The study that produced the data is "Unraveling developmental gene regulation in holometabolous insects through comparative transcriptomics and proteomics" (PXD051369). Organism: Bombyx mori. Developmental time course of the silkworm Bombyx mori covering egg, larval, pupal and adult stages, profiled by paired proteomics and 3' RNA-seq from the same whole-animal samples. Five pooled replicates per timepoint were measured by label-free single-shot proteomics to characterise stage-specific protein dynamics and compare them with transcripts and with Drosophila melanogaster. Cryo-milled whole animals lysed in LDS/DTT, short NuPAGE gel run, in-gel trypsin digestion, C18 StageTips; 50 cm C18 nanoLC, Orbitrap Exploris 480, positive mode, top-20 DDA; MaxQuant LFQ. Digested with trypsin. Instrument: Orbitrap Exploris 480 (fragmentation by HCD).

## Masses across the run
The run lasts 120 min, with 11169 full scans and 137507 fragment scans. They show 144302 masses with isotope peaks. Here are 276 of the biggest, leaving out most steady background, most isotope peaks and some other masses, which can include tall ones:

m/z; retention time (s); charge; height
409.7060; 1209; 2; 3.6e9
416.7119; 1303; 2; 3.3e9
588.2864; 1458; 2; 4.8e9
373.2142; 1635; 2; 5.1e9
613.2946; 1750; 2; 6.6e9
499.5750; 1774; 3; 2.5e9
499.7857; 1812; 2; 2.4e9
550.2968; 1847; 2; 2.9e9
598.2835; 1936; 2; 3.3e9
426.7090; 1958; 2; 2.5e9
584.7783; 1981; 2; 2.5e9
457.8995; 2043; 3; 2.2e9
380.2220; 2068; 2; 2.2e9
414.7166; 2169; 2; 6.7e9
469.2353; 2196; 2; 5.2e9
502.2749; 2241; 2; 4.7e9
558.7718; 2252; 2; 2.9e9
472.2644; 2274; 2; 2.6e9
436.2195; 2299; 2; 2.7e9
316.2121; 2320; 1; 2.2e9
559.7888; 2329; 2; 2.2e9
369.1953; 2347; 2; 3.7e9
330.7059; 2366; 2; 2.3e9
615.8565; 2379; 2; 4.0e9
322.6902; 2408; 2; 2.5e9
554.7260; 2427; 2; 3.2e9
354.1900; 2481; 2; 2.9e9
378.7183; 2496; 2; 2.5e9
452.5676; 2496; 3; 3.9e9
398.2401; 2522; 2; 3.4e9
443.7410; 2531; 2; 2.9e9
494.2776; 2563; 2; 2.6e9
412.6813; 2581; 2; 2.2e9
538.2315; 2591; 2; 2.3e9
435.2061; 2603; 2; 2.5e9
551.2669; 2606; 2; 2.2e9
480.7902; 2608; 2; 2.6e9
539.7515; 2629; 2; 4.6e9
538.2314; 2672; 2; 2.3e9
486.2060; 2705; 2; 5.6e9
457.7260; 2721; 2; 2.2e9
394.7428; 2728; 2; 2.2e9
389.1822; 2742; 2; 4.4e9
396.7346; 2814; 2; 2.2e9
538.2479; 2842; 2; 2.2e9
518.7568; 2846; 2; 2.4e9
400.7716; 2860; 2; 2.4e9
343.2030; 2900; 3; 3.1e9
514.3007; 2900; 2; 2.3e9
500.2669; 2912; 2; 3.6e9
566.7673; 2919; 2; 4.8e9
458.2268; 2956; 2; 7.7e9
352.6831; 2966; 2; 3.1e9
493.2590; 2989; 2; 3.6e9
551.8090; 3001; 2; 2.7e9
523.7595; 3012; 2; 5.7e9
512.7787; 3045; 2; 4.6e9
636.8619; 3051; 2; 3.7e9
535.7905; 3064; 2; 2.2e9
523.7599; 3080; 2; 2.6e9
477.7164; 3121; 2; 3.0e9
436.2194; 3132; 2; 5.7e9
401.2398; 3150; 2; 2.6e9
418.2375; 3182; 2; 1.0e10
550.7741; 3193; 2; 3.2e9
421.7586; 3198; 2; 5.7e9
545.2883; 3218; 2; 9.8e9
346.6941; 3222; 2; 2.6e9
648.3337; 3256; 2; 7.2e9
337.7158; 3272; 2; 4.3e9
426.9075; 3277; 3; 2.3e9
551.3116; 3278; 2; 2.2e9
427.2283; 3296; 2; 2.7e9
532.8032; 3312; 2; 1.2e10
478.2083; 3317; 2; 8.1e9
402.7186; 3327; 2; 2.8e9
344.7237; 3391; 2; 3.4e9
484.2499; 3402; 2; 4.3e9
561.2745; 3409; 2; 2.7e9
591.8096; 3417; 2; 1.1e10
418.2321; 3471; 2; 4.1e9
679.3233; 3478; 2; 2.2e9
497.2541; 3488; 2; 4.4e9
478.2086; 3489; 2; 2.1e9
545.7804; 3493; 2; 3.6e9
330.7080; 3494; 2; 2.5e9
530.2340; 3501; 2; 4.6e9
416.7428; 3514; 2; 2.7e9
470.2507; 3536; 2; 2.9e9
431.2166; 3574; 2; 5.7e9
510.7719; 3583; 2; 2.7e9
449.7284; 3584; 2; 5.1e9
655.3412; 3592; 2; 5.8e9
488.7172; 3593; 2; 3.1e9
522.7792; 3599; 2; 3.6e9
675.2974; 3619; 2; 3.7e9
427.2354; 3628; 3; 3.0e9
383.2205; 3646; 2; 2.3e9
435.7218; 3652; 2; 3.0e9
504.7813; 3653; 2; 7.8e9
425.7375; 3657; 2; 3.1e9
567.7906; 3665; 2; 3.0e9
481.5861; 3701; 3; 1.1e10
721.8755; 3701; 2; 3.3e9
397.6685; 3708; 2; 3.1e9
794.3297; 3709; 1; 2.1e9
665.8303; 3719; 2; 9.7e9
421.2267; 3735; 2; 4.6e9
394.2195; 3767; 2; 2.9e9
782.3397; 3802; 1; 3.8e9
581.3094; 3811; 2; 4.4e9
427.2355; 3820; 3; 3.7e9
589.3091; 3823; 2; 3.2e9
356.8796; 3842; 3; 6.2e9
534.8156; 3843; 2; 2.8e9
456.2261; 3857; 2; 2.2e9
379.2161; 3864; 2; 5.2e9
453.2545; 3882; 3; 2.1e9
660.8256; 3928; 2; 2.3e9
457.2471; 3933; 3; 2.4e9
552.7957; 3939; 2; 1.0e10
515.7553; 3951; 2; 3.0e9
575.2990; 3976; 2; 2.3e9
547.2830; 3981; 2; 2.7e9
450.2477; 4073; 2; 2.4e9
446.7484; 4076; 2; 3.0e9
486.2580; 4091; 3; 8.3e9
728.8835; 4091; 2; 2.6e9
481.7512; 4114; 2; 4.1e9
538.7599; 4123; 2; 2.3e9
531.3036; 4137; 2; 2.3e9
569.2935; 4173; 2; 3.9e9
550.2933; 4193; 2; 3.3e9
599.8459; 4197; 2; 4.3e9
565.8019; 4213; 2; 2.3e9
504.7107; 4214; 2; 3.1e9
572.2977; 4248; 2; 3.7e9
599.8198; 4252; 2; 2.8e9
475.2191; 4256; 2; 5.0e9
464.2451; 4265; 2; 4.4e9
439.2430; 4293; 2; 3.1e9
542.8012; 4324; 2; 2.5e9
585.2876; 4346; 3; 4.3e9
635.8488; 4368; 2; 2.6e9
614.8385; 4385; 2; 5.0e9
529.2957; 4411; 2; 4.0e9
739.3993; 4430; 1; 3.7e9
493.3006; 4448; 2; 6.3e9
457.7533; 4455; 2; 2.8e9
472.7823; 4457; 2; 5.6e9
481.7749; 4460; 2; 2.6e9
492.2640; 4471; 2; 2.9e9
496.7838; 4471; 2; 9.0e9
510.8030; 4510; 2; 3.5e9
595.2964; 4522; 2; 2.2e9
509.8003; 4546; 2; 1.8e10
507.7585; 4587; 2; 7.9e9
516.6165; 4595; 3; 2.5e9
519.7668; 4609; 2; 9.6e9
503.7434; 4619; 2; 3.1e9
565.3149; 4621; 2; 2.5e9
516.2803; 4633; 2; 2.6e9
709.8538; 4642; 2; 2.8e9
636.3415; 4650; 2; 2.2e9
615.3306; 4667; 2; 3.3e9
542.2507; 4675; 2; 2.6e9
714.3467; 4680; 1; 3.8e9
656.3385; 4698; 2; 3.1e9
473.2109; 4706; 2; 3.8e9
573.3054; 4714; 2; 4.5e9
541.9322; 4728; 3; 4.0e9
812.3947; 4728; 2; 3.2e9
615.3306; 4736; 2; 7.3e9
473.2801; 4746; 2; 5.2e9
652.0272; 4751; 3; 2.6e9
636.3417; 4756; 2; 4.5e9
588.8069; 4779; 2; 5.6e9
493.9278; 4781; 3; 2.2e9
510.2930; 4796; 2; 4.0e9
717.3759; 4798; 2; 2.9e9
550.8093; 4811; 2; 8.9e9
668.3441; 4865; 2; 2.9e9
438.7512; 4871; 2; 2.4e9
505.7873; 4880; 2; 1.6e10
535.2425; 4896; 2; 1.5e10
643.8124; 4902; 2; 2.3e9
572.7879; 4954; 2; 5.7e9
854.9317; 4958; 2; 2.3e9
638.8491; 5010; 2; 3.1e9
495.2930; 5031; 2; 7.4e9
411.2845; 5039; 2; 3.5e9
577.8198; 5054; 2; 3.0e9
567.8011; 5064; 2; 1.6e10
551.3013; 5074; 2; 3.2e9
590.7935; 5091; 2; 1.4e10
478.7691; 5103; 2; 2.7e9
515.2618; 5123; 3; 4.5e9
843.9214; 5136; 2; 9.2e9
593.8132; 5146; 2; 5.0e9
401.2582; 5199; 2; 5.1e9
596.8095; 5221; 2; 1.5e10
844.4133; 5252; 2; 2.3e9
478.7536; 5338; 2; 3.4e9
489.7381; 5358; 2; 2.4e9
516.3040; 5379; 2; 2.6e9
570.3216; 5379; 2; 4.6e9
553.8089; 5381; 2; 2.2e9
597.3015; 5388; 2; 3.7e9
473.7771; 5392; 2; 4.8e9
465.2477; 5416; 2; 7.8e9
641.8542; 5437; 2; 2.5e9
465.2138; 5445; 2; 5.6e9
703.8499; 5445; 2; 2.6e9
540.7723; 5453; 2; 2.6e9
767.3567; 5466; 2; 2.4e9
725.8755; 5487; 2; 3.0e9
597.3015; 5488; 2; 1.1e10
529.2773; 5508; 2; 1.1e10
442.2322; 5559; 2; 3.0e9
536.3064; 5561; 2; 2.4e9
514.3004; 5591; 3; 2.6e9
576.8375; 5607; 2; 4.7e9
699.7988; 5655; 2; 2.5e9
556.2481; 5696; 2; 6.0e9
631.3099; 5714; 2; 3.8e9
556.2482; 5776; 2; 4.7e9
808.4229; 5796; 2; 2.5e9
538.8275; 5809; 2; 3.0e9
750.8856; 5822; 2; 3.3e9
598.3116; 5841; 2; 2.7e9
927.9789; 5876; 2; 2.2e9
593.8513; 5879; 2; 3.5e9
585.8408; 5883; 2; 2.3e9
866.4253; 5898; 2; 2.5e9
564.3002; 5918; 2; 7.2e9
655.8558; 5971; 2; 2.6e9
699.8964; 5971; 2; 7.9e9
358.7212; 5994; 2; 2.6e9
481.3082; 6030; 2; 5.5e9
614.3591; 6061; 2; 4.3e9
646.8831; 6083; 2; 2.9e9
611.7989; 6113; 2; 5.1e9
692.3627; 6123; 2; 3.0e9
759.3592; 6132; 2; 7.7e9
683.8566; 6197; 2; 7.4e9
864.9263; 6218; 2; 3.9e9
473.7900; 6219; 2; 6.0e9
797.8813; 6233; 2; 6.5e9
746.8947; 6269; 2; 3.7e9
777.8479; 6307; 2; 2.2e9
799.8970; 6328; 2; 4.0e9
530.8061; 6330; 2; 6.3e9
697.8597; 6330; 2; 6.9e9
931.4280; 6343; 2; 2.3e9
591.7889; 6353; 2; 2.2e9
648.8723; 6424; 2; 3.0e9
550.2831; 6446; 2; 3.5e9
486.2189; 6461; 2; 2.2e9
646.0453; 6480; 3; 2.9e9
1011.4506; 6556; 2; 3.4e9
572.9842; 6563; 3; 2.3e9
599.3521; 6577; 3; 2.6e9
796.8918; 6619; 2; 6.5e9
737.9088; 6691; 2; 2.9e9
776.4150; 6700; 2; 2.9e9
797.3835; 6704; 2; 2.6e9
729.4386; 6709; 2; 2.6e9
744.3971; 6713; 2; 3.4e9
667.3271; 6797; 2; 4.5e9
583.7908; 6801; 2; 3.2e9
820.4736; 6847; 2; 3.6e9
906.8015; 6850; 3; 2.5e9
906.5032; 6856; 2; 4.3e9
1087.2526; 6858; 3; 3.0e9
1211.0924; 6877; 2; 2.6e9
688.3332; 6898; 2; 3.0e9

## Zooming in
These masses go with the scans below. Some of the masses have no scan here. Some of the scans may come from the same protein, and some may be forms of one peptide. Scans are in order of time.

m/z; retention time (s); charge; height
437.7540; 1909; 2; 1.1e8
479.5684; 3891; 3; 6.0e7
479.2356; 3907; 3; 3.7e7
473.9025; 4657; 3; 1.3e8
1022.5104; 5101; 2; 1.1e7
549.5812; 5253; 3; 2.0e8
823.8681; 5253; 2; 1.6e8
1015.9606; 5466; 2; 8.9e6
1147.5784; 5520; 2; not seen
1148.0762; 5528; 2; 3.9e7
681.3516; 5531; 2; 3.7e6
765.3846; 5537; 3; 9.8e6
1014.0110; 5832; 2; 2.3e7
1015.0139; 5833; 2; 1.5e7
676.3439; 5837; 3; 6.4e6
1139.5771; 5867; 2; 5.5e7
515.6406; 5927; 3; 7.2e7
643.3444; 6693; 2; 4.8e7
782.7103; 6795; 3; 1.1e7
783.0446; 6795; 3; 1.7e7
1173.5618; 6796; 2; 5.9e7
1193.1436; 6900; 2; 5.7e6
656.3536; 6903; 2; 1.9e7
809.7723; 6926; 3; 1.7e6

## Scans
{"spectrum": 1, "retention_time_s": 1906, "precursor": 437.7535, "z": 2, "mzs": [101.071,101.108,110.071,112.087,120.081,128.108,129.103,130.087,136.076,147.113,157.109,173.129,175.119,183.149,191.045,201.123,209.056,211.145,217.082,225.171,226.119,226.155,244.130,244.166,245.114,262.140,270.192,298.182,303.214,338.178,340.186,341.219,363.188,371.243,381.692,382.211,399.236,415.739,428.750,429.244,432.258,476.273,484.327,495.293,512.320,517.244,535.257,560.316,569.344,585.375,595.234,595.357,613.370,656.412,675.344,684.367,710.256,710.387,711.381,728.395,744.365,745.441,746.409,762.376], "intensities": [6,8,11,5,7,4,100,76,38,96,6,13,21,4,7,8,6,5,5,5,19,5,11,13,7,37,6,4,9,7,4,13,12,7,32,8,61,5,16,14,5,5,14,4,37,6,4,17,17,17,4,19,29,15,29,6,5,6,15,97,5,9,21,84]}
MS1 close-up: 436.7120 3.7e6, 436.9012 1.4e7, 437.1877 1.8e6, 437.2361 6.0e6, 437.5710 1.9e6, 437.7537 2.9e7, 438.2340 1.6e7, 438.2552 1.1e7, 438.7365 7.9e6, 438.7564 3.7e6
Assignment: RLEITDK
ID confidence: 99%
Protein: GB1/RHD3-type G domain-containing protein (101737960, A0A8R2ANI8)
Fragment matches:
129.103 y1-H2O
728.395 b6
147.113 y1
130.087 y1-NH3
399.236 b3
262.140 y2
512.320 b4
613.370 b5
595.357 b5-H2O
585.375 a5
428.750 parent-H2O 2+
484.327 a4
429.244 parent-NH3 2+
363.188 y3
244.130 y2-H2O
101.108 imm(K)
382.211 b3-NH3
371.243 a3
245.114 y2-NH3
710.387 b6-H2O
270.192 b2
217.082 int TD
476.273 y4
112.087 imm(R-NH3)
298.182 b5-H2O 2+
495.293 b4-NH3

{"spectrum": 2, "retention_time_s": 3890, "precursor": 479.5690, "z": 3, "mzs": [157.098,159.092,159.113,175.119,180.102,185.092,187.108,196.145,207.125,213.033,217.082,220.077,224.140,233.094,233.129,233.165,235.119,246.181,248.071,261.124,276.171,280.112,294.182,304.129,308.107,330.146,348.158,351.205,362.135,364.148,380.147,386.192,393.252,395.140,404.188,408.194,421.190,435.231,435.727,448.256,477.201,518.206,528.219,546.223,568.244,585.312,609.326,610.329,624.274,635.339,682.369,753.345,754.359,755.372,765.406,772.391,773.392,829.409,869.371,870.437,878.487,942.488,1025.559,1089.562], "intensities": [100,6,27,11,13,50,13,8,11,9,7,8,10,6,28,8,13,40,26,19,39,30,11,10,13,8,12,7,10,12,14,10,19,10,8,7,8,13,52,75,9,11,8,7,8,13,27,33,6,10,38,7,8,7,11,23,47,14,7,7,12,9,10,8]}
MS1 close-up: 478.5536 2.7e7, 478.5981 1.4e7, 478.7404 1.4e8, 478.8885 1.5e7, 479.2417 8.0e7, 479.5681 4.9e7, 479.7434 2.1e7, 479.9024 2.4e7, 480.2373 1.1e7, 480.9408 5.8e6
Assignment: VSC[+57.0215]FLM[+15.9949]PHPGFK isolated at M+1
ID confidence: 99%
Protein: GB1/RHD3-type G domain-containing protein (101737960, A0A8R2ANI8)
Fragment matches:
448.256 y4
276.171 y2-H2O
682.369 y6
159.113 a2
829.409 y7
585.312 y5
187.108 b2
878.487 y8-CH4SO
294.182 y2
765.406 y7-CH4SO
1025.559 y9-CH4SO
942.488 y8
1089.562 y9
351.205 y3

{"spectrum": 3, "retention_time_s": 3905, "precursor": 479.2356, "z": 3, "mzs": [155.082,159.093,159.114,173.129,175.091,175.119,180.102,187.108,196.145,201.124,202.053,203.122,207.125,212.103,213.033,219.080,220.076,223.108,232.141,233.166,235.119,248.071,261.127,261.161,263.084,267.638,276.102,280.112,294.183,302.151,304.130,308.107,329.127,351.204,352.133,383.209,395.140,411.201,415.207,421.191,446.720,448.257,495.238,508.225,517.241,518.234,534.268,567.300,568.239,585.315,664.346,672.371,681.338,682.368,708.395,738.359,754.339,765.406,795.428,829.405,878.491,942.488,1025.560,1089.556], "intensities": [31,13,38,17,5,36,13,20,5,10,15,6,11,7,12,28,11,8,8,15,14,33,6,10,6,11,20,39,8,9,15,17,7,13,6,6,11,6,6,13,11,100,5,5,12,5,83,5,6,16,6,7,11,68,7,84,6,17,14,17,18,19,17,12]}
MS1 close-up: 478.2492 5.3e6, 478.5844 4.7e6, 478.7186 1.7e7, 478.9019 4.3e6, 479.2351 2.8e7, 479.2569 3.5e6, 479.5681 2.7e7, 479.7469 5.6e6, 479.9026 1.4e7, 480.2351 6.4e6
Assignment: VSC[+57.0215]FLM[+15.9949]PHPGFK
ID confidence: 99%
Protein: GB1/RHD3-type G domain-containing protein (101737960, A0A8R2ANI8)
Fragment matches:
448.257 y4
682.368 y6
159.114 a2
187.108 b2
942.488 y8
878.491 y8-CH4SO
765.406 y7-CH4SO
1025.560 y9-CH4SO
829.405 y7
585.315 y5
421.191 int C[+57.0215]FL
351.204 y3
1089.556 y9
395.140 int SC[+57.0215]F
302.151 int PGF
294.183 y2
329.127 b3-H2O
415.207 y7 2+
383.209 y7-CH4SO 2+
508.225 int SC[+57.0215]FL
495.238 int LM[+15.9949]PH

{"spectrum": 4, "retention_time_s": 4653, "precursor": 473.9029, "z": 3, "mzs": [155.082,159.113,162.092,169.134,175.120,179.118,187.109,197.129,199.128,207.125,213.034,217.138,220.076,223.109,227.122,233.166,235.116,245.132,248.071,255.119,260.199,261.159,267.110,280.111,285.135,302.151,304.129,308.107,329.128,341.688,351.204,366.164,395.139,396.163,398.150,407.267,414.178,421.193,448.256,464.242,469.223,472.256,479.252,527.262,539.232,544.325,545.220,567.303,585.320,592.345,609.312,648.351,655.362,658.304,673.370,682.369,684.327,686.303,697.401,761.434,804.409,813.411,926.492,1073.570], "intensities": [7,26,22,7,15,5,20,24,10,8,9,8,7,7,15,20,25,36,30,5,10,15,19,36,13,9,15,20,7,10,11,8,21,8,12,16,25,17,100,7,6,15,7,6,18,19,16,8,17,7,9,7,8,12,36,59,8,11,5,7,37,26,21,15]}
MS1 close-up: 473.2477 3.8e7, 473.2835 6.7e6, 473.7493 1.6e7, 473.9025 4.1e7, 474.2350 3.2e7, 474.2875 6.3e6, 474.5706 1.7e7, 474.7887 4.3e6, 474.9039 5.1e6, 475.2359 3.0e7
Relative to scan 3, this peptide measures about 16.00 Da lighter. Shared peaks include scan 3's b2, y3, y4, y5 and y6. Moved by the same mass: that scan's y7 to 813.411, y8 to 926.492, y9 to 1073.570.
Assignment: VSC[+57.0215]FLMPHPGFK
ID confidence: 99%
Protein: GB1/RHD3-type G domain-containing protein (101737960, A0A8R2ANI8)
Fragment matches:
448.256 y4
682.369 y6
159.113 a2
813.411 y7
395.139 int SC[+57.0215]F
926.492 y8
187.109 b2
421.193 int C[+57.0215]FL
585.320 y5
1073.570 y9
351.204 y3
341.688 y6 2+
302.151 int PGF
366.164 int MPH
329.128 b3-H2O

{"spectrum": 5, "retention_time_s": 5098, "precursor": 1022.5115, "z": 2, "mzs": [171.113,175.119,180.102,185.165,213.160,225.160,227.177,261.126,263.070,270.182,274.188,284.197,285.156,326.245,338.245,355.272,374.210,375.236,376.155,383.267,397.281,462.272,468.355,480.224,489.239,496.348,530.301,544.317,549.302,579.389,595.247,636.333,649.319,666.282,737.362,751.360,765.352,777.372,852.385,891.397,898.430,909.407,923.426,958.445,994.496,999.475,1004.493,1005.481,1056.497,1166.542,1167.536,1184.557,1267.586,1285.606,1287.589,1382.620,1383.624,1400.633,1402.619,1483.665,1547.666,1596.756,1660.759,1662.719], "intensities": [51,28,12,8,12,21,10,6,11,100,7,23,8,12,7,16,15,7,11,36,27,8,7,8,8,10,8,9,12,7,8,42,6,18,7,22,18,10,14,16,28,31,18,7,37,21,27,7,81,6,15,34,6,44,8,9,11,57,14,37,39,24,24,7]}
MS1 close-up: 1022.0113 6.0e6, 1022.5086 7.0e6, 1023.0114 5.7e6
Assignment: VAVLLM[+15.9949]DTQGTFDSSSTVR isolated at M+1
ID confidence: 99%
Protein: GB1/RHD3-type G domain-containing protein (101737960, A0A8R2ANI8)
Fragment matches:
270.182 b3
1056.497 y10
1400.633 y13
171.113 b2
1285.606 y12
636.333 y6
1547.666 y14
1483.665 y14-CH4SO
383.267 b4
1184.557 y11
175.119 y1
898.430 y8
397.281 int AVLL
1596.756 y15-CH4SO
1660.759 y15
284.197 int AVL
751.360 y7
999.475 y9
355.272 a4
1167.536 y11-NH3
374.210 int LLM[+15.9949]
549.302 y5
213.160 int VL
326.245 int VLL
1383.624 y13-H2O M+1
263.070 int M[+15.9949]D
376.155 int LM[+15.9949]D
496.348 b5
227.177 int LL
1382.620 y13-H2O
462.272 y4
489.239 int LLM[+15.9949]D
185.165 int VL-CO
274.188 y2
375.236 y3
468.355 a5
579.389 b6-CH4SO
1267.586 y12-H2O
1166.542 y11-H2O
261.126 int LM[+15.9949]

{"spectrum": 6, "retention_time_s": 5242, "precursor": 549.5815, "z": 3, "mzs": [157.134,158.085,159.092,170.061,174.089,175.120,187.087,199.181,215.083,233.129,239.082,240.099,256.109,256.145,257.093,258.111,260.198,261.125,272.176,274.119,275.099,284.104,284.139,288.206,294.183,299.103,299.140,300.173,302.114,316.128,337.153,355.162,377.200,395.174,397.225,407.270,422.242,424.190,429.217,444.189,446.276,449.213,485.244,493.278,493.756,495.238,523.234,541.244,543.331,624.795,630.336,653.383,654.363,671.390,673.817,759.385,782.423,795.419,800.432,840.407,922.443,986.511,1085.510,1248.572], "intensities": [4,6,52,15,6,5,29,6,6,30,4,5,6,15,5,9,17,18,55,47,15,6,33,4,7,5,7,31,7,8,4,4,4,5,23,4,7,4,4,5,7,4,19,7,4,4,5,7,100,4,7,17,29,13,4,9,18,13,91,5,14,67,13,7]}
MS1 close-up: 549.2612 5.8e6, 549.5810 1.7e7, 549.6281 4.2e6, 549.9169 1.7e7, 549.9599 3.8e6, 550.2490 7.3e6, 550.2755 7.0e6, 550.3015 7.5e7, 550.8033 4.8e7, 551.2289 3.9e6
Assignment: DWPYYYEHAFGAK
ID confidence: 99%
Protein: GB1/RHD3-type G domain-containing protein (101737960, A0A8R2ANI8)
Fragment matches:
159.092 imm(W)
274.119 a2
922.443 y8
1085.510 y9
759.385 y7
302.114 b2
1248.572 y10
630.336 y6
422.242 y4
493.278 y5
284.104 b2-H2O
449.213 y11 3+
624.795 y10 2+

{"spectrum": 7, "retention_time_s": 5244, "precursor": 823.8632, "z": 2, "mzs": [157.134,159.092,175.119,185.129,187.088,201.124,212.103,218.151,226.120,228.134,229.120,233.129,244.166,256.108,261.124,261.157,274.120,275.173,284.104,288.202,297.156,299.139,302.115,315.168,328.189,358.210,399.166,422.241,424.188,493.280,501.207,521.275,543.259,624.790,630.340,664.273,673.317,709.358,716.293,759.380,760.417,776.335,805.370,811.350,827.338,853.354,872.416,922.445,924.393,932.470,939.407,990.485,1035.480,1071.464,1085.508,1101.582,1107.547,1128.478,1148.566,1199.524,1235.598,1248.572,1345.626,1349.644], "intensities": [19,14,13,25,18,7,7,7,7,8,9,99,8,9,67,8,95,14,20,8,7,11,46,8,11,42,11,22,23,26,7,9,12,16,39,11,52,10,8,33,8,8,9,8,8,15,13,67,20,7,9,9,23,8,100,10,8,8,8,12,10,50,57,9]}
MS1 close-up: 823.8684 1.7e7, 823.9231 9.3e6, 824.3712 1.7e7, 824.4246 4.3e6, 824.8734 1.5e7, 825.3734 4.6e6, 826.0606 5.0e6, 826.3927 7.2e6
Same neutral mass as scan 6, at another charge and at about the same time. The peaks in common include scan 6's y4, y5, y6, y7, y8, y9, y10 and y10 2+.
Assignment: DWPYYYEHAFGAK
ID confidence: 90%
Protein: GB1/RHD3-type G domain-containing protein (101737960, A0A8R2ANI8)
Fragment matches:
1085.508 y9
233.129 int PY-CO
274.120 a2
261.124 int PY
922.445 y8
1345.626 y11
673.317 y11 2+
1248.572 y10
302.115 b2
630.340 y6
759.380 y7
493.280 y5
424.188 int PYY
422.241 y4
284.104 b2-H2O
624.790 y10 2+
853.354 int PYYYEH
159.092 imm(W)
275.173 y3
543.259 y9 2+
399.166 b3
716.293 int PYYYE
218.151 y2
201.124 y2-NH3
Likely interfering peptide: LALNSLYYSTYPNK [z=2] - b2 185.129, y2 261.157, y3 358.210, y4 521.275, y6 709.358, y7 872.416, y8 1035.480, y9 1148.566, y10 1235.598, y11 1349.644

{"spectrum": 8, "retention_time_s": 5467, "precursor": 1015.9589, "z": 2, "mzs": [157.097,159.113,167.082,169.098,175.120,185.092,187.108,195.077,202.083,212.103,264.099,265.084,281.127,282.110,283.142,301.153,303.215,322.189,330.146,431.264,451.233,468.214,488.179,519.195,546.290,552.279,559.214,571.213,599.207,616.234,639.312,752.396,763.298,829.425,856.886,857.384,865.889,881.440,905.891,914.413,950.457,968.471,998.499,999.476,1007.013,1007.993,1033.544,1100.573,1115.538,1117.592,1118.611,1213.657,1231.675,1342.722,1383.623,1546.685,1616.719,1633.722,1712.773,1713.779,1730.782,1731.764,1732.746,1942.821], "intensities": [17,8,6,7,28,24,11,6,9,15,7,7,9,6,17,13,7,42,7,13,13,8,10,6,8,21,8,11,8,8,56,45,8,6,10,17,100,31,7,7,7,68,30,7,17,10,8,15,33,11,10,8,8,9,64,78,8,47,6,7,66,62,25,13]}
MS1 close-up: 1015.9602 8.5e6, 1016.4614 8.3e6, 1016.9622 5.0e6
Assignment: VSNPSYNGN[-17.0265]FSELSTEFR
ID confidence: 40%
Could also be: VSNPSYN[-17.0265]GNFSELSTEFR (confidence 35%)
The fragments leave the site open.
Protein: GB1/RHD3-type G domain-containing protein (101737960, A0A8R2ANI8), if the peptide is right
Fragment matches (first sequence):
865.889 y15 2+
1546.685 y13
968.471 y8
1730.782 y15
1383.623 y12
639.312 y5
1633.722 y14
752.396 y6
322.189 y2
1115.538 y9
881.440 y7
175.120 y1
185.092 int PS
552.279 y4
857.384 y15-NH3 2+
157.097 int PS-CO
283.142 b3-H2O
212.103 int NP
301.153 b3
451.233 y3
187.108 b2
856.886 y15-H2O 2+
202.083 int SN
616.234 int PSYNGN[-17.0265]
159.113 a2
468.214 b5-NH3
1713.779 y15-H2O M+1
950.457 y8-H2O
169.098 b2-H2O
167.082 int PS-H2O
1712.773 y15-H2O

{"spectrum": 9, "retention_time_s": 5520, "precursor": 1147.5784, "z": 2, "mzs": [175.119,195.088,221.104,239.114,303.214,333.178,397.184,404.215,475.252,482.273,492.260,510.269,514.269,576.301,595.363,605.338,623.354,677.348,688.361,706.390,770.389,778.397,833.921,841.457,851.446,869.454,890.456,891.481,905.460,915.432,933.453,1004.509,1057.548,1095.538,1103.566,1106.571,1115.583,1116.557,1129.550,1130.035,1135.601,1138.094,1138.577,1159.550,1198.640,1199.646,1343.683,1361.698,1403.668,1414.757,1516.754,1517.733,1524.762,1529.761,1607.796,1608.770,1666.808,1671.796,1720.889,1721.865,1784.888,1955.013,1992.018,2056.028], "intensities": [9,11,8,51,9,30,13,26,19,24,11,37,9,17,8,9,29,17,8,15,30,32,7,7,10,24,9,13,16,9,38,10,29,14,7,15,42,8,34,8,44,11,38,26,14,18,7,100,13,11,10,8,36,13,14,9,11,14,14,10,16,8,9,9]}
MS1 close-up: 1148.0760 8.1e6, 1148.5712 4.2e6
Assignment: HTTGILM[+15.9949]YPEPFITTTAAGEK
ID confidence: 99%
Protein: GB1/RHD3-type G domain-containing protein (101737960, A0A8R2ANI8)
Fragment matches:
1361.698 y13
239.114 b2
1135.601 y11
1115.583 parent-CH4SO 2+
1138.577 parent-H2O 2+
933.453 b8
510.269 b5
1524.762 y14
778.397 y8
333.178 y3
770.389 b7
623.354 b6
404.215 y4
1159.550 b10
869.454 b8-CH4SO
482.273 a5
475.252 y5
576.301 y6
677.348 y7
905.460 a8
1784.888 y16
706.390 b7-CH4SO
1720.889 y16-CH4SO
1671.796 y15
1607.796 y15-CH4SO
891.481 y9
1403.668 b12
397.184 b4
492.260 b5-H2O
1516.754 b13
2056.028 y19
605.338 b6-H2O
221.104 b2-H2O
1343.683 y13-H2O

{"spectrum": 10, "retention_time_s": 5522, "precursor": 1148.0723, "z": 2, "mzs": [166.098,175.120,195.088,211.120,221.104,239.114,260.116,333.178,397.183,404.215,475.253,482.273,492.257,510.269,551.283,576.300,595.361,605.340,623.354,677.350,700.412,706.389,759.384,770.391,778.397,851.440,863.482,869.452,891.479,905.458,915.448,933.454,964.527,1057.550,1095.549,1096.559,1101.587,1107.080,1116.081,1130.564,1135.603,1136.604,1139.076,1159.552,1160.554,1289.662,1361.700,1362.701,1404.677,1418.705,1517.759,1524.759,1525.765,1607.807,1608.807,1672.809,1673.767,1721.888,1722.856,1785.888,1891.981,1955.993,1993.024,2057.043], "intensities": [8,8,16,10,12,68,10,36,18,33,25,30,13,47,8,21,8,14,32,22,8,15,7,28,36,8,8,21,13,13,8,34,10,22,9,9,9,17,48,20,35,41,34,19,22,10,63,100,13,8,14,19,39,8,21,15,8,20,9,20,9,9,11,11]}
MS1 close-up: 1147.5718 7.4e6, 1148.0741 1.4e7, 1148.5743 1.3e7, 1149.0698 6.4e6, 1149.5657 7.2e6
Assignment: HTTGILM[+15.9949]YPEPFITTTAAGEK isolated at M+1
ID confidence: 99%
Protein: GB1/RHD3-type G domain-containing protein (101737960, A0A8R2ANI8)
Fragment matches:
1362.701 y13 M+1
239.114 b2
1361.700 y13
510.269 b5
1136.604 y11 M+1
1525.765 y14 M+1
333.178 y3
778.397 y8
1135.603 y11
933.454 b8
404.215 y4
623.354 b6
482.273 a5
770.391 b7
475.253 y5
1160.554 b10 M+1
677.350 y7
576.300 y6
869.452 b8-CH4SO
1608.807 y15-CH4SO M+1
1524.759 y14
1159.552 b10
397.183 b4
706.389 b7-CH4SO
605.340 b6-H2O
891.479 y9
905.458 a8
492.257 b5-H2O
221.104 b2-H2O
211.120 a2
1096.559 b10-CH4SO M+1
1095.549 b10-CH4SO
595.361 a6
915.448 b8-H2O
1607.807 y15-CH4SO

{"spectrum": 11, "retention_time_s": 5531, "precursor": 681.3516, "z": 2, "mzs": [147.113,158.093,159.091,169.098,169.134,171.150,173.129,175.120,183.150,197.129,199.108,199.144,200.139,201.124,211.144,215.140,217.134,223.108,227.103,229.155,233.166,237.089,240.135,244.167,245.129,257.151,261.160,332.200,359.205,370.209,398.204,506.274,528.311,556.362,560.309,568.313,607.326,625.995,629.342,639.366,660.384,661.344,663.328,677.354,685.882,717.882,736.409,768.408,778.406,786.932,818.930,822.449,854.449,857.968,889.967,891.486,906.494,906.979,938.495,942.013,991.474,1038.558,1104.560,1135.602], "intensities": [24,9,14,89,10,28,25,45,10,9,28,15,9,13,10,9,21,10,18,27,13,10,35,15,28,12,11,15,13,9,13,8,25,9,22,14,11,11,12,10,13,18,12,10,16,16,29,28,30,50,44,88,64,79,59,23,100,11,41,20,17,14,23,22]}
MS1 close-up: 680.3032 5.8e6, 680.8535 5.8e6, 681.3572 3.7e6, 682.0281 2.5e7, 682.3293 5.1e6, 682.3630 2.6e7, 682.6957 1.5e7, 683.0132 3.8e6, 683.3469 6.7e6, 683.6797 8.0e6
Against scan 9, the neutral mass is about 932.45 Da lighter. Shared peaks include that scan's y7, y8, y9 and y11. Shifted by that mass: scan 9's b10 to 227.103 (b2 here).
Assignment: PEPFITTTAAGEK
ID confidence: 85%
Protein: GB1/RHD3-type G domain-containing protein (101737960, A0A8R2ANI8)
Fragment matches:
778.406 y8
199.108 a2
768.408 b7-H2O
147.113 y1
891.486 y9
1135.602 y11
227.103 b2
1038.558 y10
568.313 y11 2+
677.354 y7

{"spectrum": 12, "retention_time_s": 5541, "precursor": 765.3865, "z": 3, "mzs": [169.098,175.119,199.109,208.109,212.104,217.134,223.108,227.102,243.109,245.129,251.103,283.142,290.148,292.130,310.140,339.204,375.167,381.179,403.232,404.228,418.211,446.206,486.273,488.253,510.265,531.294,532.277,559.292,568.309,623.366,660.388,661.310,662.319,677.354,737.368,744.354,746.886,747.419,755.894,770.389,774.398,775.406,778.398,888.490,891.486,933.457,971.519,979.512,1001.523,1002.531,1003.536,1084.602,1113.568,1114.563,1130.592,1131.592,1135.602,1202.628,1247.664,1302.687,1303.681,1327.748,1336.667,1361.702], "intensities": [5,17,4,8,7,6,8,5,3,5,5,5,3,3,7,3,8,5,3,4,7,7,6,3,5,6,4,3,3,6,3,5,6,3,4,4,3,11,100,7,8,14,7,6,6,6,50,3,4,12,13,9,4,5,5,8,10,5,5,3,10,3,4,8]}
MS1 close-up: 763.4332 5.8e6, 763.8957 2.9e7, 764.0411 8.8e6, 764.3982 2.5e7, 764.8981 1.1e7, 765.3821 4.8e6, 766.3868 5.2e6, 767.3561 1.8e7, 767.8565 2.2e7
The same neutral mass as scan 9, in a different charge state and at about the same time. The peaks in common include that scan's b6, b7, b8, y7, y8, y9, y11 and y13.
Assignment: HTTGILM[+15.9949]YPEPFITTTAAGEK
ID confidence: 90%
Protein: GB1/RHD3-type G domain-containing protein (101737960, A0A8R2ANI8)
Fragment matches:
1135.602 y11
1361.702 y13
770.389 b7
778.398 y8
933.457 b8
623.366 b6
891.486 y9
510.265 b5
559.292 y11-H2O 2+
568.309 y11 2+
677.354 y7

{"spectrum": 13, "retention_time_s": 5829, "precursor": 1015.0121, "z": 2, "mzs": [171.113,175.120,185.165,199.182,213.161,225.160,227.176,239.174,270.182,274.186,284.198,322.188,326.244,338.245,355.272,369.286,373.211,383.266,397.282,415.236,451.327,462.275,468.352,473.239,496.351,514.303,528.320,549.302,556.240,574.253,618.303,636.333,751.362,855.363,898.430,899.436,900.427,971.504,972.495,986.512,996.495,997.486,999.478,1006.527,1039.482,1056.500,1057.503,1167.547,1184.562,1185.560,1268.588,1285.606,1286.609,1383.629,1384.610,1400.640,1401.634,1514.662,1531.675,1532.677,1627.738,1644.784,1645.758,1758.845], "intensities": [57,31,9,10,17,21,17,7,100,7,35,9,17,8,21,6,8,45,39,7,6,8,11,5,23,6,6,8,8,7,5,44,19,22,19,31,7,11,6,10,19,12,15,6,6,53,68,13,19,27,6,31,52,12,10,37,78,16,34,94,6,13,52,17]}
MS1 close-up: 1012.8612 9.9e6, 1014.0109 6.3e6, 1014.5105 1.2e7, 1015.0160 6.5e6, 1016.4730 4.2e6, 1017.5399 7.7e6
Assignment: VAVLLMDTQGTFDSSSTVR isolated at M+2
ID confidence: 99%
Protein: GB1/RHD3-type G domain-containing protein (101737960, A0A8R2ANI8)
Fragment matches:
270.182 b3
1532.677 y14 M+1
1401.634 y13 M+1
1057.503 y10 M+1
171.113 b2
1056.500 y10
1286.609 y12 M+1
383.266 b4
636.333 y6
397.282 int AVLL
1400.640 y13
284.198 int AVL
1531.675 y14
1285.606 y12
175.120 y1
899.436 y8 M+1
1185.560 y11 M+1
496.351 b5
355.272 a4
1184.562 y11
898.430 y8
751.362 y7
213.161 int VL
227.176 int LL
326.244 int VLL
1514.662 y14-NH3
999.478 y9
199.182 int LL-CO
185.165 int VL-CO
549.302 y5
274.186 y2
1627.738 y15-NH3
1039.482 y10-NH3
1268.588 y12-NH3

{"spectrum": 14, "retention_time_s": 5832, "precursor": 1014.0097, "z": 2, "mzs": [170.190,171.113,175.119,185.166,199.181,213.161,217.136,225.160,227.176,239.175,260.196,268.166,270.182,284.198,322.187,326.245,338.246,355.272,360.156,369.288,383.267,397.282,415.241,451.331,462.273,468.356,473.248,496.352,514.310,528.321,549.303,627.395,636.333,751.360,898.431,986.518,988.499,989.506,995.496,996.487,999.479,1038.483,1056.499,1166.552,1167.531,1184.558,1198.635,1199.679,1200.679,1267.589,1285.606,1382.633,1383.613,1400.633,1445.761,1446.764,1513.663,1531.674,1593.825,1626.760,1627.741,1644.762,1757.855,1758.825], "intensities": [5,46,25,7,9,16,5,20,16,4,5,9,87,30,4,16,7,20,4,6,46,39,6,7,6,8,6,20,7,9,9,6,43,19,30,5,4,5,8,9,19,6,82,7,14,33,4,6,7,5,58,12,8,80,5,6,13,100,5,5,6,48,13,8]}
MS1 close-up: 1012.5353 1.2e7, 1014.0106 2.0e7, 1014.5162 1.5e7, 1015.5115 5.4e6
Assignment: VAVLLMDTQGTFDSSSTVR
ID confidence: 99%
Protein: GB1/RHD3-type G domain-containing protein (101737960, A0A8R2ANI8)
Fragment matches:
1531.674 y14
270.182 b3
1056.499 y10
1400.633 y13
1285.606 y12
1644.762 y15
383.267 b4
171.113 b2
636.333 y6
397.282 int AVLL
1184.558 y11
284.198 int AVL
898.431 y8
175.119 y1
355.272 a4
496.352 b5
999.479 y9
751.360 y7
213.161 int VL
227.176 int LL
326.245 int VLL
1167.531 y11-NH3
1513.663 y14-H2O
1757.855 y16
1382.633 y13-H2O
199.181 int LL-CO
549.303 y5
468.356 a5
1383.613 y13-NH3
1166.552 y11-H2O
185.166 int VL-CO
462.273 y4
1627.741 y15-NH3
1038.483 y10-H2O
627.395 b6
1267.589 y12-H2O
1626.760 y15-H2O

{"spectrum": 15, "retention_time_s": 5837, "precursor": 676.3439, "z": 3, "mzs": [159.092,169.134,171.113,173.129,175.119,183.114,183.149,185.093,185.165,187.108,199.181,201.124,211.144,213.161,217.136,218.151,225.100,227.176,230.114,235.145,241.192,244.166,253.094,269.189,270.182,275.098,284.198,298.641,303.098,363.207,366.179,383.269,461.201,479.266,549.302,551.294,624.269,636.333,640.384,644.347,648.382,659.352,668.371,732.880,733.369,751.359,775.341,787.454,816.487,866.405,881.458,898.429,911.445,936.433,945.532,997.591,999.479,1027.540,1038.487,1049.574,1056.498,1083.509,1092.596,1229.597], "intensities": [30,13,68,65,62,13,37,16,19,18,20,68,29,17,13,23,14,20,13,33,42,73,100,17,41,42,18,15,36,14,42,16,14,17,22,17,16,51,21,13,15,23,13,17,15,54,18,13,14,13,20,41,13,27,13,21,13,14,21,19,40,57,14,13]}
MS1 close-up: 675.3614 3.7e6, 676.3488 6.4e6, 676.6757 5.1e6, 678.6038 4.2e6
The same neutral mass as scan 14, in a different charge state and at about the same time. Recurring here: scan 14's b4, y1, y5, y6, y7, y8, y9 and y10.
Assignment: VAVLLMDTQGTFDSSSTVR
ID confidence: 99%
Protein: GB1/RHD3-type G domain-containing protein (101737960, A0A8R2ANI8)
Fragment matches:
171.113 b2
175.119 y1
751.359 y7
636.333 y6
898.429 y8
270.182 b3
1056.498 y10
549.302 y5
1038.487 y10-H2O
284.198 int AVL
383.269 b4
999.479 y9

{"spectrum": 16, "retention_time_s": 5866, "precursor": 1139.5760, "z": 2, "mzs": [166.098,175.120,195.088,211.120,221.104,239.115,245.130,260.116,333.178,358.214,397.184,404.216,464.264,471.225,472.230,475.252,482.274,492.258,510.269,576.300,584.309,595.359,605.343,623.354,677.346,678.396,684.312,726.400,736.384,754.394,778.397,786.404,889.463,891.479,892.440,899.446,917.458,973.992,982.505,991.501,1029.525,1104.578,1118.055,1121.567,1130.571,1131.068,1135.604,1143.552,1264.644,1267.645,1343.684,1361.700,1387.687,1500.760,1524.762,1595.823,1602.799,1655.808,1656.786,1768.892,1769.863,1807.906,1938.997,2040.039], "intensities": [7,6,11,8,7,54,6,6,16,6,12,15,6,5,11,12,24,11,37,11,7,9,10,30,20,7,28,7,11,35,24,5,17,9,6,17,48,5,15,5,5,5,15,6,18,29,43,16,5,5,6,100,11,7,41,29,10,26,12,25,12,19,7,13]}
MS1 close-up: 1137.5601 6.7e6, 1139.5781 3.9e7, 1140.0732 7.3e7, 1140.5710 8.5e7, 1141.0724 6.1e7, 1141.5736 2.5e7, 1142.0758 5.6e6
Compared with scan 12, this peptide measures about 16.00 Da lighter. Shared peaks include scan 12's b5, b6, y7, y8, y9, y11 and y13. Shifted by that mass: that scan's b7 to 754.394, b8 to 917.458.
Assignment: HTTGILMYPEPFITTTAAGEK
ID confidence: 99%
Protein: GB1/RHD3-type G domain-containing protein (101737960, A0A8R2ANI8)
Fragment matches:
1361.700 y13
239.115 b2
917.458 b8
1135.604 y11
1524.762 y14
510.269 b5
754.394 b7
623.354 b6
1131.068 parent-NH3 2+
1655.808 y15
1768.892 y16
778.397 y8
482.274 a5
677.346 y7
1130.571 parent-H2O 2+
899.446 b8-H2O
889.463 a8
333.178 y3
1143.552 b10
404.216 y4
2040.039 y19
397.184 b4
475.252 y5
736.384 b7-H2O
576.300 y6
492.258 b5-H2O
1387.687 b12
605.343 b6-H2O
595.359 a6
891.479 y9
211.120 a2
221.104 b2-H2O
726.400 a7
1938.997 y18
584.309 int PEPFI
1500.760 b13
245.130 int PF
1343.684 y13-H2O
358.214 int ILM
1264.644 y12
471.225 int PEPF
Likely interfering peptide: WERPDTNLYLVTNPFGGGSR [z=2] - y1 175.120, b3 472.230, b5 684.312, y10 991.501, y11 1104.578, y12 1267.645, y15 1595.823, b13 1602.799, y17 1807.906

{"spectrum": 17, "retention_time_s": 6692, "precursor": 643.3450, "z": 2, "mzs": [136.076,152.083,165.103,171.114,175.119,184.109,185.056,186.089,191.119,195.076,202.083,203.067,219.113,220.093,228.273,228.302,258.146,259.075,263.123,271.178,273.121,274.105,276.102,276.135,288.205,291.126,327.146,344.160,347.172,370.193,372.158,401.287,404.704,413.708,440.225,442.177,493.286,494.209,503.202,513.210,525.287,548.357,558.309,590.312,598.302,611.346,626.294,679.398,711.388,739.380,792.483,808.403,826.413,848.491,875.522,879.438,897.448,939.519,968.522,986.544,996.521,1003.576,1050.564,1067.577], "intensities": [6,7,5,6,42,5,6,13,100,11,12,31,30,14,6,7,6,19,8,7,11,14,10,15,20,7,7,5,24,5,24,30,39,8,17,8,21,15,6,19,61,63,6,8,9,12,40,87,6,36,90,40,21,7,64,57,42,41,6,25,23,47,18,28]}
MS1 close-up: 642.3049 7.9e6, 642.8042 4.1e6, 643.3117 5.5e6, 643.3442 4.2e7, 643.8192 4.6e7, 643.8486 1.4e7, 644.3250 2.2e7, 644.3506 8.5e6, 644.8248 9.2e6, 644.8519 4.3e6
Assignment: AFQM[+15.9949]LMFLIR
ID confidence: 99%
Protein: GB1/RHD3-type G domain-containing protein (101737960, A0A8R2ANI8)
Fragment matches:
191.119 a2
792.483 y6
679.398 y5
875.522 y7-CH4SO
548.357 y4
1003.576 y8-CH4SO
175.119 y1
939.519 y7
219.113 b2
401.287 y3
1067.577 y8
347.172 b3
288.205 y2
276.135 int FQ
494.209 b4
611.346 parent-CH4SO 2+
276.102 int QM[+15.9949]
271.178 y2-NH3

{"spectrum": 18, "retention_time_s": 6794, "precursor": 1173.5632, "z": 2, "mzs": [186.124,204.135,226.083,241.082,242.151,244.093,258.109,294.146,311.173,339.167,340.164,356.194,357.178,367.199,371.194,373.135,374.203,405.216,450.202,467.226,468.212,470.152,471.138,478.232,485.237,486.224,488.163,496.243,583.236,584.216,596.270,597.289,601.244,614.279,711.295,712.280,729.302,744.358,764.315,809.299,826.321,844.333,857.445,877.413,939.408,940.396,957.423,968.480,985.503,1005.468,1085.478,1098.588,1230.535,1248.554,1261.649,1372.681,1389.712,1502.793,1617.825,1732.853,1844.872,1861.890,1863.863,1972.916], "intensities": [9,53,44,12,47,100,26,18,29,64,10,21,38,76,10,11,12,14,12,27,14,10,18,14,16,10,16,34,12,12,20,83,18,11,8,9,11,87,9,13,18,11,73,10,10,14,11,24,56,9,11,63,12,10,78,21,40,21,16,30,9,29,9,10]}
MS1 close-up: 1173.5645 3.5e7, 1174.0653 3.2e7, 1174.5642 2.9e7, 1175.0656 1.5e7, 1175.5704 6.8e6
Assignment: ENLQEDDLQYLQLFTEYGK
ID confidence: 99%
Protein: GB1/RHD3-type G domain-containing protein (101737960, A0A8R2ANI8)
Fragment matches:
244.093 b2
744.358 y6
597.289 y5
1261.649 y10
367.199 y3
857.445 y7
339.167 b3-H2O
1098.588 y9
985.503 y8
204.135 y2
242.151 int LQ
226.083 b2-H2O
1389.712 y11
357.178 b3
496.243 y4
1732.853 y14
1861.890 y15
467.226 b4-H2O
258.109 int QE
968.480 y8-NH3
1372.681 y11-NH3
356.194 int NLQ
1502.793 y12
596.270 b5-H2O
826.321 b7-H2O
1617.825 y13
488.163 int QEDD
485.237 b4
940.396 b8-NH3
405.216 int LQY
478.232 y4-H2O
468.212 b4-NH3
1230.535 b10-H2O
729.302 b6
373.135 int QED
1085.478 b9
957.423 b8
844.333 b7
614.279 b5
939.408 b8-H2O
486.224 int LQED
371.194 int LQE
1972.916 y16-NH3
712.280 b6-NH3
186.124 y2-H2O
1844.872 y15-NH3
711.295 b6-H2O

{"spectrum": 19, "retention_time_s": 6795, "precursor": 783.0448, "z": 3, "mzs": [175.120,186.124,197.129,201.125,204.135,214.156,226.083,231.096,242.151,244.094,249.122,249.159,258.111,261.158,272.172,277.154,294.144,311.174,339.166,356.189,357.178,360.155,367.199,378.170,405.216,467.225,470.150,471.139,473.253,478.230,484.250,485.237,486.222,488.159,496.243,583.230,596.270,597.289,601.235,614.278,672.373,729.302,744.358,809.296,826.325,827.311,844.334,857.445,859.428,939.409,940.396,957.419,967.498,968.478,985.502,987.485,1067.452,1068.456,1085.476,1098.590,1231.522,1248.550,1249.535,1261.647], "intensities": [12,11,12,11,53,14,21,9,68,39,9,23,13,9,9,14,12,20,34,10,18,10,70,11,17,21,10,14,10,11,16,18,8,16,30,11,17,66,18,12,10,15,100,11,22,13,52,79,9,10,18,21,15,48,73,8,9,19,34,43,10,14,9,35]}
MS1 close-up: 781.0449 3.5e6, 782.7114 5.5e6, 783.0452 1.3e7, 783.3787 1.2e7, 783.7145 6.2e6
Assignment: ENLQEDDLQYLQLFTEYGK isolated at M+1
ID confidence: 99%
Protein: GB1/RHD3-type G domain-containing protein (101737960, A0A8R2ANI8)
Fragment matches:
744.358 y6
857.445 y7
985.502 y8
367.199 y3
242.151 int LQ
597.289 y5
204.135 y2
844.334 b7
968.478 y8-NH3
1098.590 y9
244.094 b2
1261.647 y10
339.166 b3-H2O
1085.476 b9
496.243 y4
249.159 int YL-CO
826.325 b7-H2O
467.225 b4-H2O
226.083 b2-H2O
957.419 b8
1068.456 b9-NH3
485.237 b4
940.396 b8-NH3
357.178 b3
405.216 int LQY
596.270 b5-H2O
484.250 y8-H2O 2+
729.302 b6
967.498 y8-H2O
1248.550 b10
214.156 int LQ-CO
277.154 int YL
827.311 b7-NH3
258.111 int QE
614.278 b5
478.230 y4-H2O
378.170 int FTE
186.124 y2-H2O
360.155 int FTE-H2O
939.409 b8-H2O
1231.522 b10-NH3
261.158 int LF
249.122 int FT
486.222 int LQED

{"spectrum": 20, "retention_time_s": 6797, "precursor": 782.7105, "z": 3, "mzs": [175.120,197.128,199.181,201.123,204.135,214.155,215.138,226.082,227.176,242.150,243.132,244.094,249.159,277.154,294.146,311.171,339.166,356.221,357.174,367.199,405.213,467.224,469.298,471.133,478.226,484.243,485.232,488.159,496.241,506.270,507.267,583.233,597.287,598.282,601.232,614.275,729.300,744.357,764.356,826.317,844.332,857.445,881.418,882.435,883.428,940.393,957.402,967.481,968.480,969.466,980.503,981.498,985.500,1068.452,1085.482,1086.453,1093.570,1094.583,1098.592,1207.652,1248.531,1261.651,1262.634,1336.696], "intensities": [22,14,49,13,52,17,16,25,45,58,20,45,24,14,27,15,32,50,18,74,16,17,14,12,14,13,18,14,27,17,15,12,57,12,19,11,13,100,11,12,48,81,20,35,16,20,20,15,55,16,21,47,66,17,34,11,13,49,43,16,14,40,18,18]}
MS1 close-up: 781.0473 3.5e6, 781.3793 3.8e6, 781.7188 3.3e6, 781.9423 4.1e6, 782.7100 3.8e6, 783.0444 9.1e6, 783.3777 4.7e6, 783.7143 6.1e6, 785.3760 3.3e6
Same neutral mass as scan 18, in a different charge state and at about the same time. The peaks in common include scan 18's y3, y4, y5, y6, y7, y8, y9 and y10.
Assignment: ENLQEDDLQYLQLFTEYGK
ID confidence: 99%
Protein: GB1/RHD3-type G domain-containing protein (101737960, A0A8R2ANI8)
Fragment matches:
744.357 y6
857.445 y7
367.199 y3
985.500 y8
242.150 int LQ
597.287 y5
968.480 y8-NH3
204.135 y2
844.332 b7
244.094 b2
1098.592 y9
1261.651 y10
1085.482 b9
339.166 b3-H2O
496.241 y4
226.082 b2-H2O
249.159 int YL-CO
957.402 b8
940.393 b8-NH3
357.174 b3
485.232 b4
214.155 int LQ-CO
1068.452 b9-NH3
467.224 b4-H2O
405.213 int LQY
967.481 y8-H2O
1248.531 b10
478.226 y4-H2O
277.154 int YL
484.243 y8-H2O 2+
729.300 b6
826.317 b7-H2O
614.275 b5

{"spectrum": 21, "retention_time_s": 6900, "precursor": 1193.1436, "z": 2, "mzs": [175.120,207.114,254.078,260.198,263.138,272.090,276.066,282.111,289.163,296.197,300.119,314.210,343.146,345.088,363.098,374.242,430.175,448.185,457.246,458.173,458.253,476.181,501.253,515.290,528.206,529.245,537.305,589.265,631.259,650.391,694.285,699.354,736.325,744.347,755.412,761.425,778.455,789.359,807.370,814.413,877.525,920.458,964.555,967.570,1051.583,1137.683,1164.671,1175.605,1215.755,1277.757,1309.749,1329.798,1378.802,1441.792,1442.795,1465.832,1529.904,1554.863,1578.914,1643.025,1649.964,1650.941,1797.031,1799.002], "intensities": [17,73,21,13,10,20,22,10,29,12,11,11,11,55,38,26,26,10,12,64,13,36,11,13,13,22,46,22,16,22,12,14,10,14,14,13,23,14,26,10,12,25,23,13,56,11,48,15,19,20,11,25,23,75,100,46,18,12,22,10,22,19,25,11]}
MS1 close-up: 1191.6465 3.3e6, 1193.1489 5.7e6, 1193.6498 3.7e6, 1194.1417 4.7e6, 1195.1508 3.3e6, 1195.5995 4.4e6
Assignment: DC[+57.0215]SIIFALSTLISSVQIYNLK
ID confidence: 99%
Protein: GB1/RHD3-type G domain-containing protein (101737960, A0A8R2ANI8)
Fragment matches:
458.173 b4-H2O
1051.583 y9
345.088 b3-H2O
1164.671 y10
537.305 y4
1465.832 y13
363.098 b3
476.181 b4
807.370 b7
374.242 y3
920.458 b8
1797.031 y16
778.455 y6
964.555 y8
1378.802 y12
1578.914 y14
650.391 y5
276.066 b2
589.265 b5
1649.964 y15
1277.757 y11
789.359 b7-H2O
260.198 y2
761.425 y6-NH3
877.525 y7
296.197 int SII-H2O
314.210 int SII
448.185 a4

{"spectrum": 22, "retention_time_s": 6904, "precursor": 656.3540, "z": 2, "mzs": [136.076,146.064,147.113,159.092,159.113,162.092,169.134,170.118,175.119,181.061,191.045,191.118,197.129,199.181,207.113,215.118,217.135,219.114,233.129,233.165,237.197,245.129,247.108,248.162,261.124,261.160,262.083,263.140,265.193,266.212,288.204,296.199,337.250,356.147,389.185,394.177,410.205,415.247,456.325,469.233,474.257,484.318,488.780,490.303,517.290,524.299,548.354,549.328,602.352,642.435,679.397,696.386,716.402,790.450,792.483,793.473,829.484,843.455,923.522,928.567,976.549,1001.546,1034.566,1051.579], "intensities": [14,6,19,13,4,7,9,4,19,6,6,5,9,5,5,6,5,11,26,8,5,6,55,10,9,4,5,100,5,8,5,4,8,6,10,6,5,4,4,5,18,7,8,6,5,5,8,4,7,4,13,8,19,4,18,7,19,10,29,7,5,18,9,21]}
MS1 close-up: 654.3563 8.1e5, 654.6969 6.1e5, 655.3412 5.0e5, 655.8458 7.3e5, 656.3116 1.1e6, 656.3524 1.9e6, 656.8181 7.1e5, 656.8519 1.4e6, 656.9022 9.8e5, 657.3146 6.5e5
Compared with scan 17, the neutral mass is about 26.02 Da heavier. The peaks in common include scan 17's y1, y2, y4, y5 and y6.
Assignment: [+42.0106]-AFQMLMFLIR
ID confidence: 80%
Protein: GB1/RHD3-type G domain-containing protein (101737960, A0A8R2ANI8), if the peptide is right
Fragment matches:
923.522 y7
233.129 a2
1051.579 y8
175.119 y1
792.483 y6
679.397 y5
389.185 b3
261.124 b2
548.354 y4
288.204 y2

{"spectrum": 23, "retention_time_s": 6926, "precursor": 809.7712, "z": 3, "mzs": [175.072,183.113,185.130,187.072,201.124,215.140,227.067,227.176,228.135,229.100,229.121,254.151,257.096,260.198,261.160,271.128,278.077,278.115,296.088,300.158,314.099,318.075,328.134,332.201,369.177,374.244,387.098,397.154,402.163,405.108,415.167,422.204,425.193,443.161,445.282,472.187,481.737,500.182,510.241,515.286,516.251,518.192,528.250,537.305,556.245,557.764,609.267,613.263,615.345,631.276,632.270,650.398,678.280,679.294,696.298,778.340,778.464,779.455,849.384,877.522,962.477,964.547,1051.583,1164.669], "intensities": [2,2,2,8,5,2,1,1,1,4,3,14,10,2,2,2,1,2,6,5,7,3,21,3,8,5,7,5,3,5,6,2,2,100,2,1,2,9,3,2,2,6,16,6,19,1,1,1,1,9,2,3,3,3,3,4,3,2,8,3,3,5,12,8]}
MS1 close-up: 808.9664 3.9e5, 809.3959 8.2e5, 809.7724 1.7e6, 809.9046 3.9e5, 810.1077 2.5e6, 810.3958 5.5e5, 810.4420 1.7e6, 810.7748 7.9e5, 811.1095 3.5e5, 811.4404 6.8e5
Relative to scan 21, the neutral mass is about 42.02 Da heavier. The peaks in common include scan 21's y2, y3, y4, y5, y7, y8, y9 and y10. Moved by the same mass: that scan's b3 to 405.108, b4 to 518.192, b5 to 631.276, b7 to 849.384, b8 to 962.477.
Assignment: [+42.0106]-DC[+57.0215]SIIFALSTLISSVQIYNLK
ID confidence: 90%
Protein: GB1/RHD3-type G domain-containing protein (101737960, A0A8R2ANI8)
Fragment matches:
1051.583 y9
500.182 b4-H2O
631.276 b5
849.384 b7
1164.669 y10
387.098 b3-H2O
518.192 b4
537.305 y4
964.547 y8
405.108 b3
374.244 y3
778.340 b6
877.522 y7
650.398 y5
318.075 b2
962.477 b8
332.201 int IFA
260.198 y2
445.282 int IIFA
613.263 b5-H2O

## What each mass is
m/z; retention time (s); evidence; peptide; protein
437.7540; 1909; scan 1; RLEITDK; GB1/RHD3-type G domain-containing protein (A0A8R2ANI8)
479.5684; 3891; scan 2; VSC[+57.0215]FLM[+15.9949]PHPGFK isolated at M+1; GB1/RHD3-type G domain-containing protein (A0A8R2ANI8)
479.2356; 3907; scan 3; VSC[+57.0215]FLM[+15.9949]PHPGFK; GB1/RHD3-type G domain-containing protein (A0A8R2ANI8)
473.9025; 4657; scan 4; VSC[+57.0215]FLMPHPGFK; GB1/RHD3-type G domain-containing protein (A0A8R2ANI8)
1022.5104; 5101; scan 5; VAVLLM[+15.9949]DTQGTFDSSSTVR isolated at M+1; GB1/RHD3-type G domain-containing protein (A0A8R2ANI8)
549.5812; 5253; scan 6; DWPYYYEHAFGAK; GB1/RHD3-type G domain-containing protein (A0A8R2ANI8)
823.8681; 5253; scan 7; DWPYYYEHAFGAK; GB1/RHD3-type G domain-containing protein (A0A8R2ANI8)
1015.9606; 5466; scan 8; VSNPSYNGN[-17.0265]FSELSTEFR (only a guess); GB1/RHD3-type G domain-containing protein (A0A8R2ANI8), if the peptide is right
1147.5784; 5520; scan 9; HTTGILM[+15.9949]YPEPFITTTAAGEK; GB1/RHD3-type G domain-containing protein (A0A8R2ANI8)
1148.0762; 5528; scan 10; HTTGILM[+15.9949]YPEPFITTTAAGEK isolated at M+1; GB1/RHD3-type G domain-containing protein (A0A8R2ANI8)
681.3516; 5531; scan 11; PEPFITTTAAGEK; GB1/RHD3-type G domain-containing protein (A0A8R2ANI8)
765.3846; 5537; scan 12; HTTGILM[+15.9949]YPEPFITTTAAGEK; GB1/RHD3-type G domain-containing protein (A0A8R2ANI8)
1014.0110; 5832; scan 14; VAVLLMDTQGTFDSSSTVR; GB1/RHD3-type G domain-containing protein (A0A8R2ANI8)
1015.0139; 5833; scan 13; VAVLLMDTQGTFDSSSTVR isolated at M+2; GB1/RHD3-type G domain-containing protein (A0A8R2ANI8)
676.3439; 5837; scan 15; VAVLLMDTQGTFDSSSTVR; GB1/RHD3-type G domain-containing protein (A0A8R2ANI8)
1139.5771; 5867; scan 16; HTTGILMYPEPFITTTAAGEK; GB1/RHD3-type G domain-containing protein (A0A8R2ANI8)
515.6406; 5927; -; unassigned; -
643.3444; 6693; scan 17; AFQM[+15.9949]LMFLIR; GB1/RHD3-type G domain-containing protein (A0A8R2ANI8)
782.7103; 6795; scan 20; ENLQEDDLQYLQLFTEYGK; GB1/RHD3-type G domain-containing protein (A0A8R2ANI8)
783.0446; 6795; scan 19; ENLQEDDLQYLQLFTEYGK isolated at M+1; GB1/RHD3-type G domain-containing protein (A0A8R2ANI8)
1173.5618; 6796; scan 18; ENLQEDDLQYLQLFTEYGK; GB1/RHD3-type G domain-containing protein (A0A8R2ANI8)
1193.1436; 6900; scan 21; DC[+57.0215]SIIFALSTLISSVQIYNLK; GB1/RHD3-type G domain-containing protein (A0A8R2ANI8)
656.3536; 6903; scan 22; [+42.0106]-AFQMLMFLIR (uncertain); GB1/RHD3-type G domain-containing protein (A0A8R2ANI8), if the peptide is right
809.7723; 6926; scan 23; [+42.0106]-DC[+57.0215]SIIFALSTLISSVQIYNLK; GB1/RHD3-type G domain-containing protein (A0A8R2ANI8)

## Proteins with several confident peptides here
- Scans 1, 2, 3, 4, 5, 6, 7, 9, 10, 11, 12, 13, 14, 15, 16, 17, 18, 19, 20, 21 and 23: 9 peptides of GB1/RHD3-type G domain-containing protein (101737960, A0A8R2ANI8). These scans cover residues 96-175, 185-207, 216-222 and 241-252 of its 745 residues. Scans 8 and 22 may belong here too.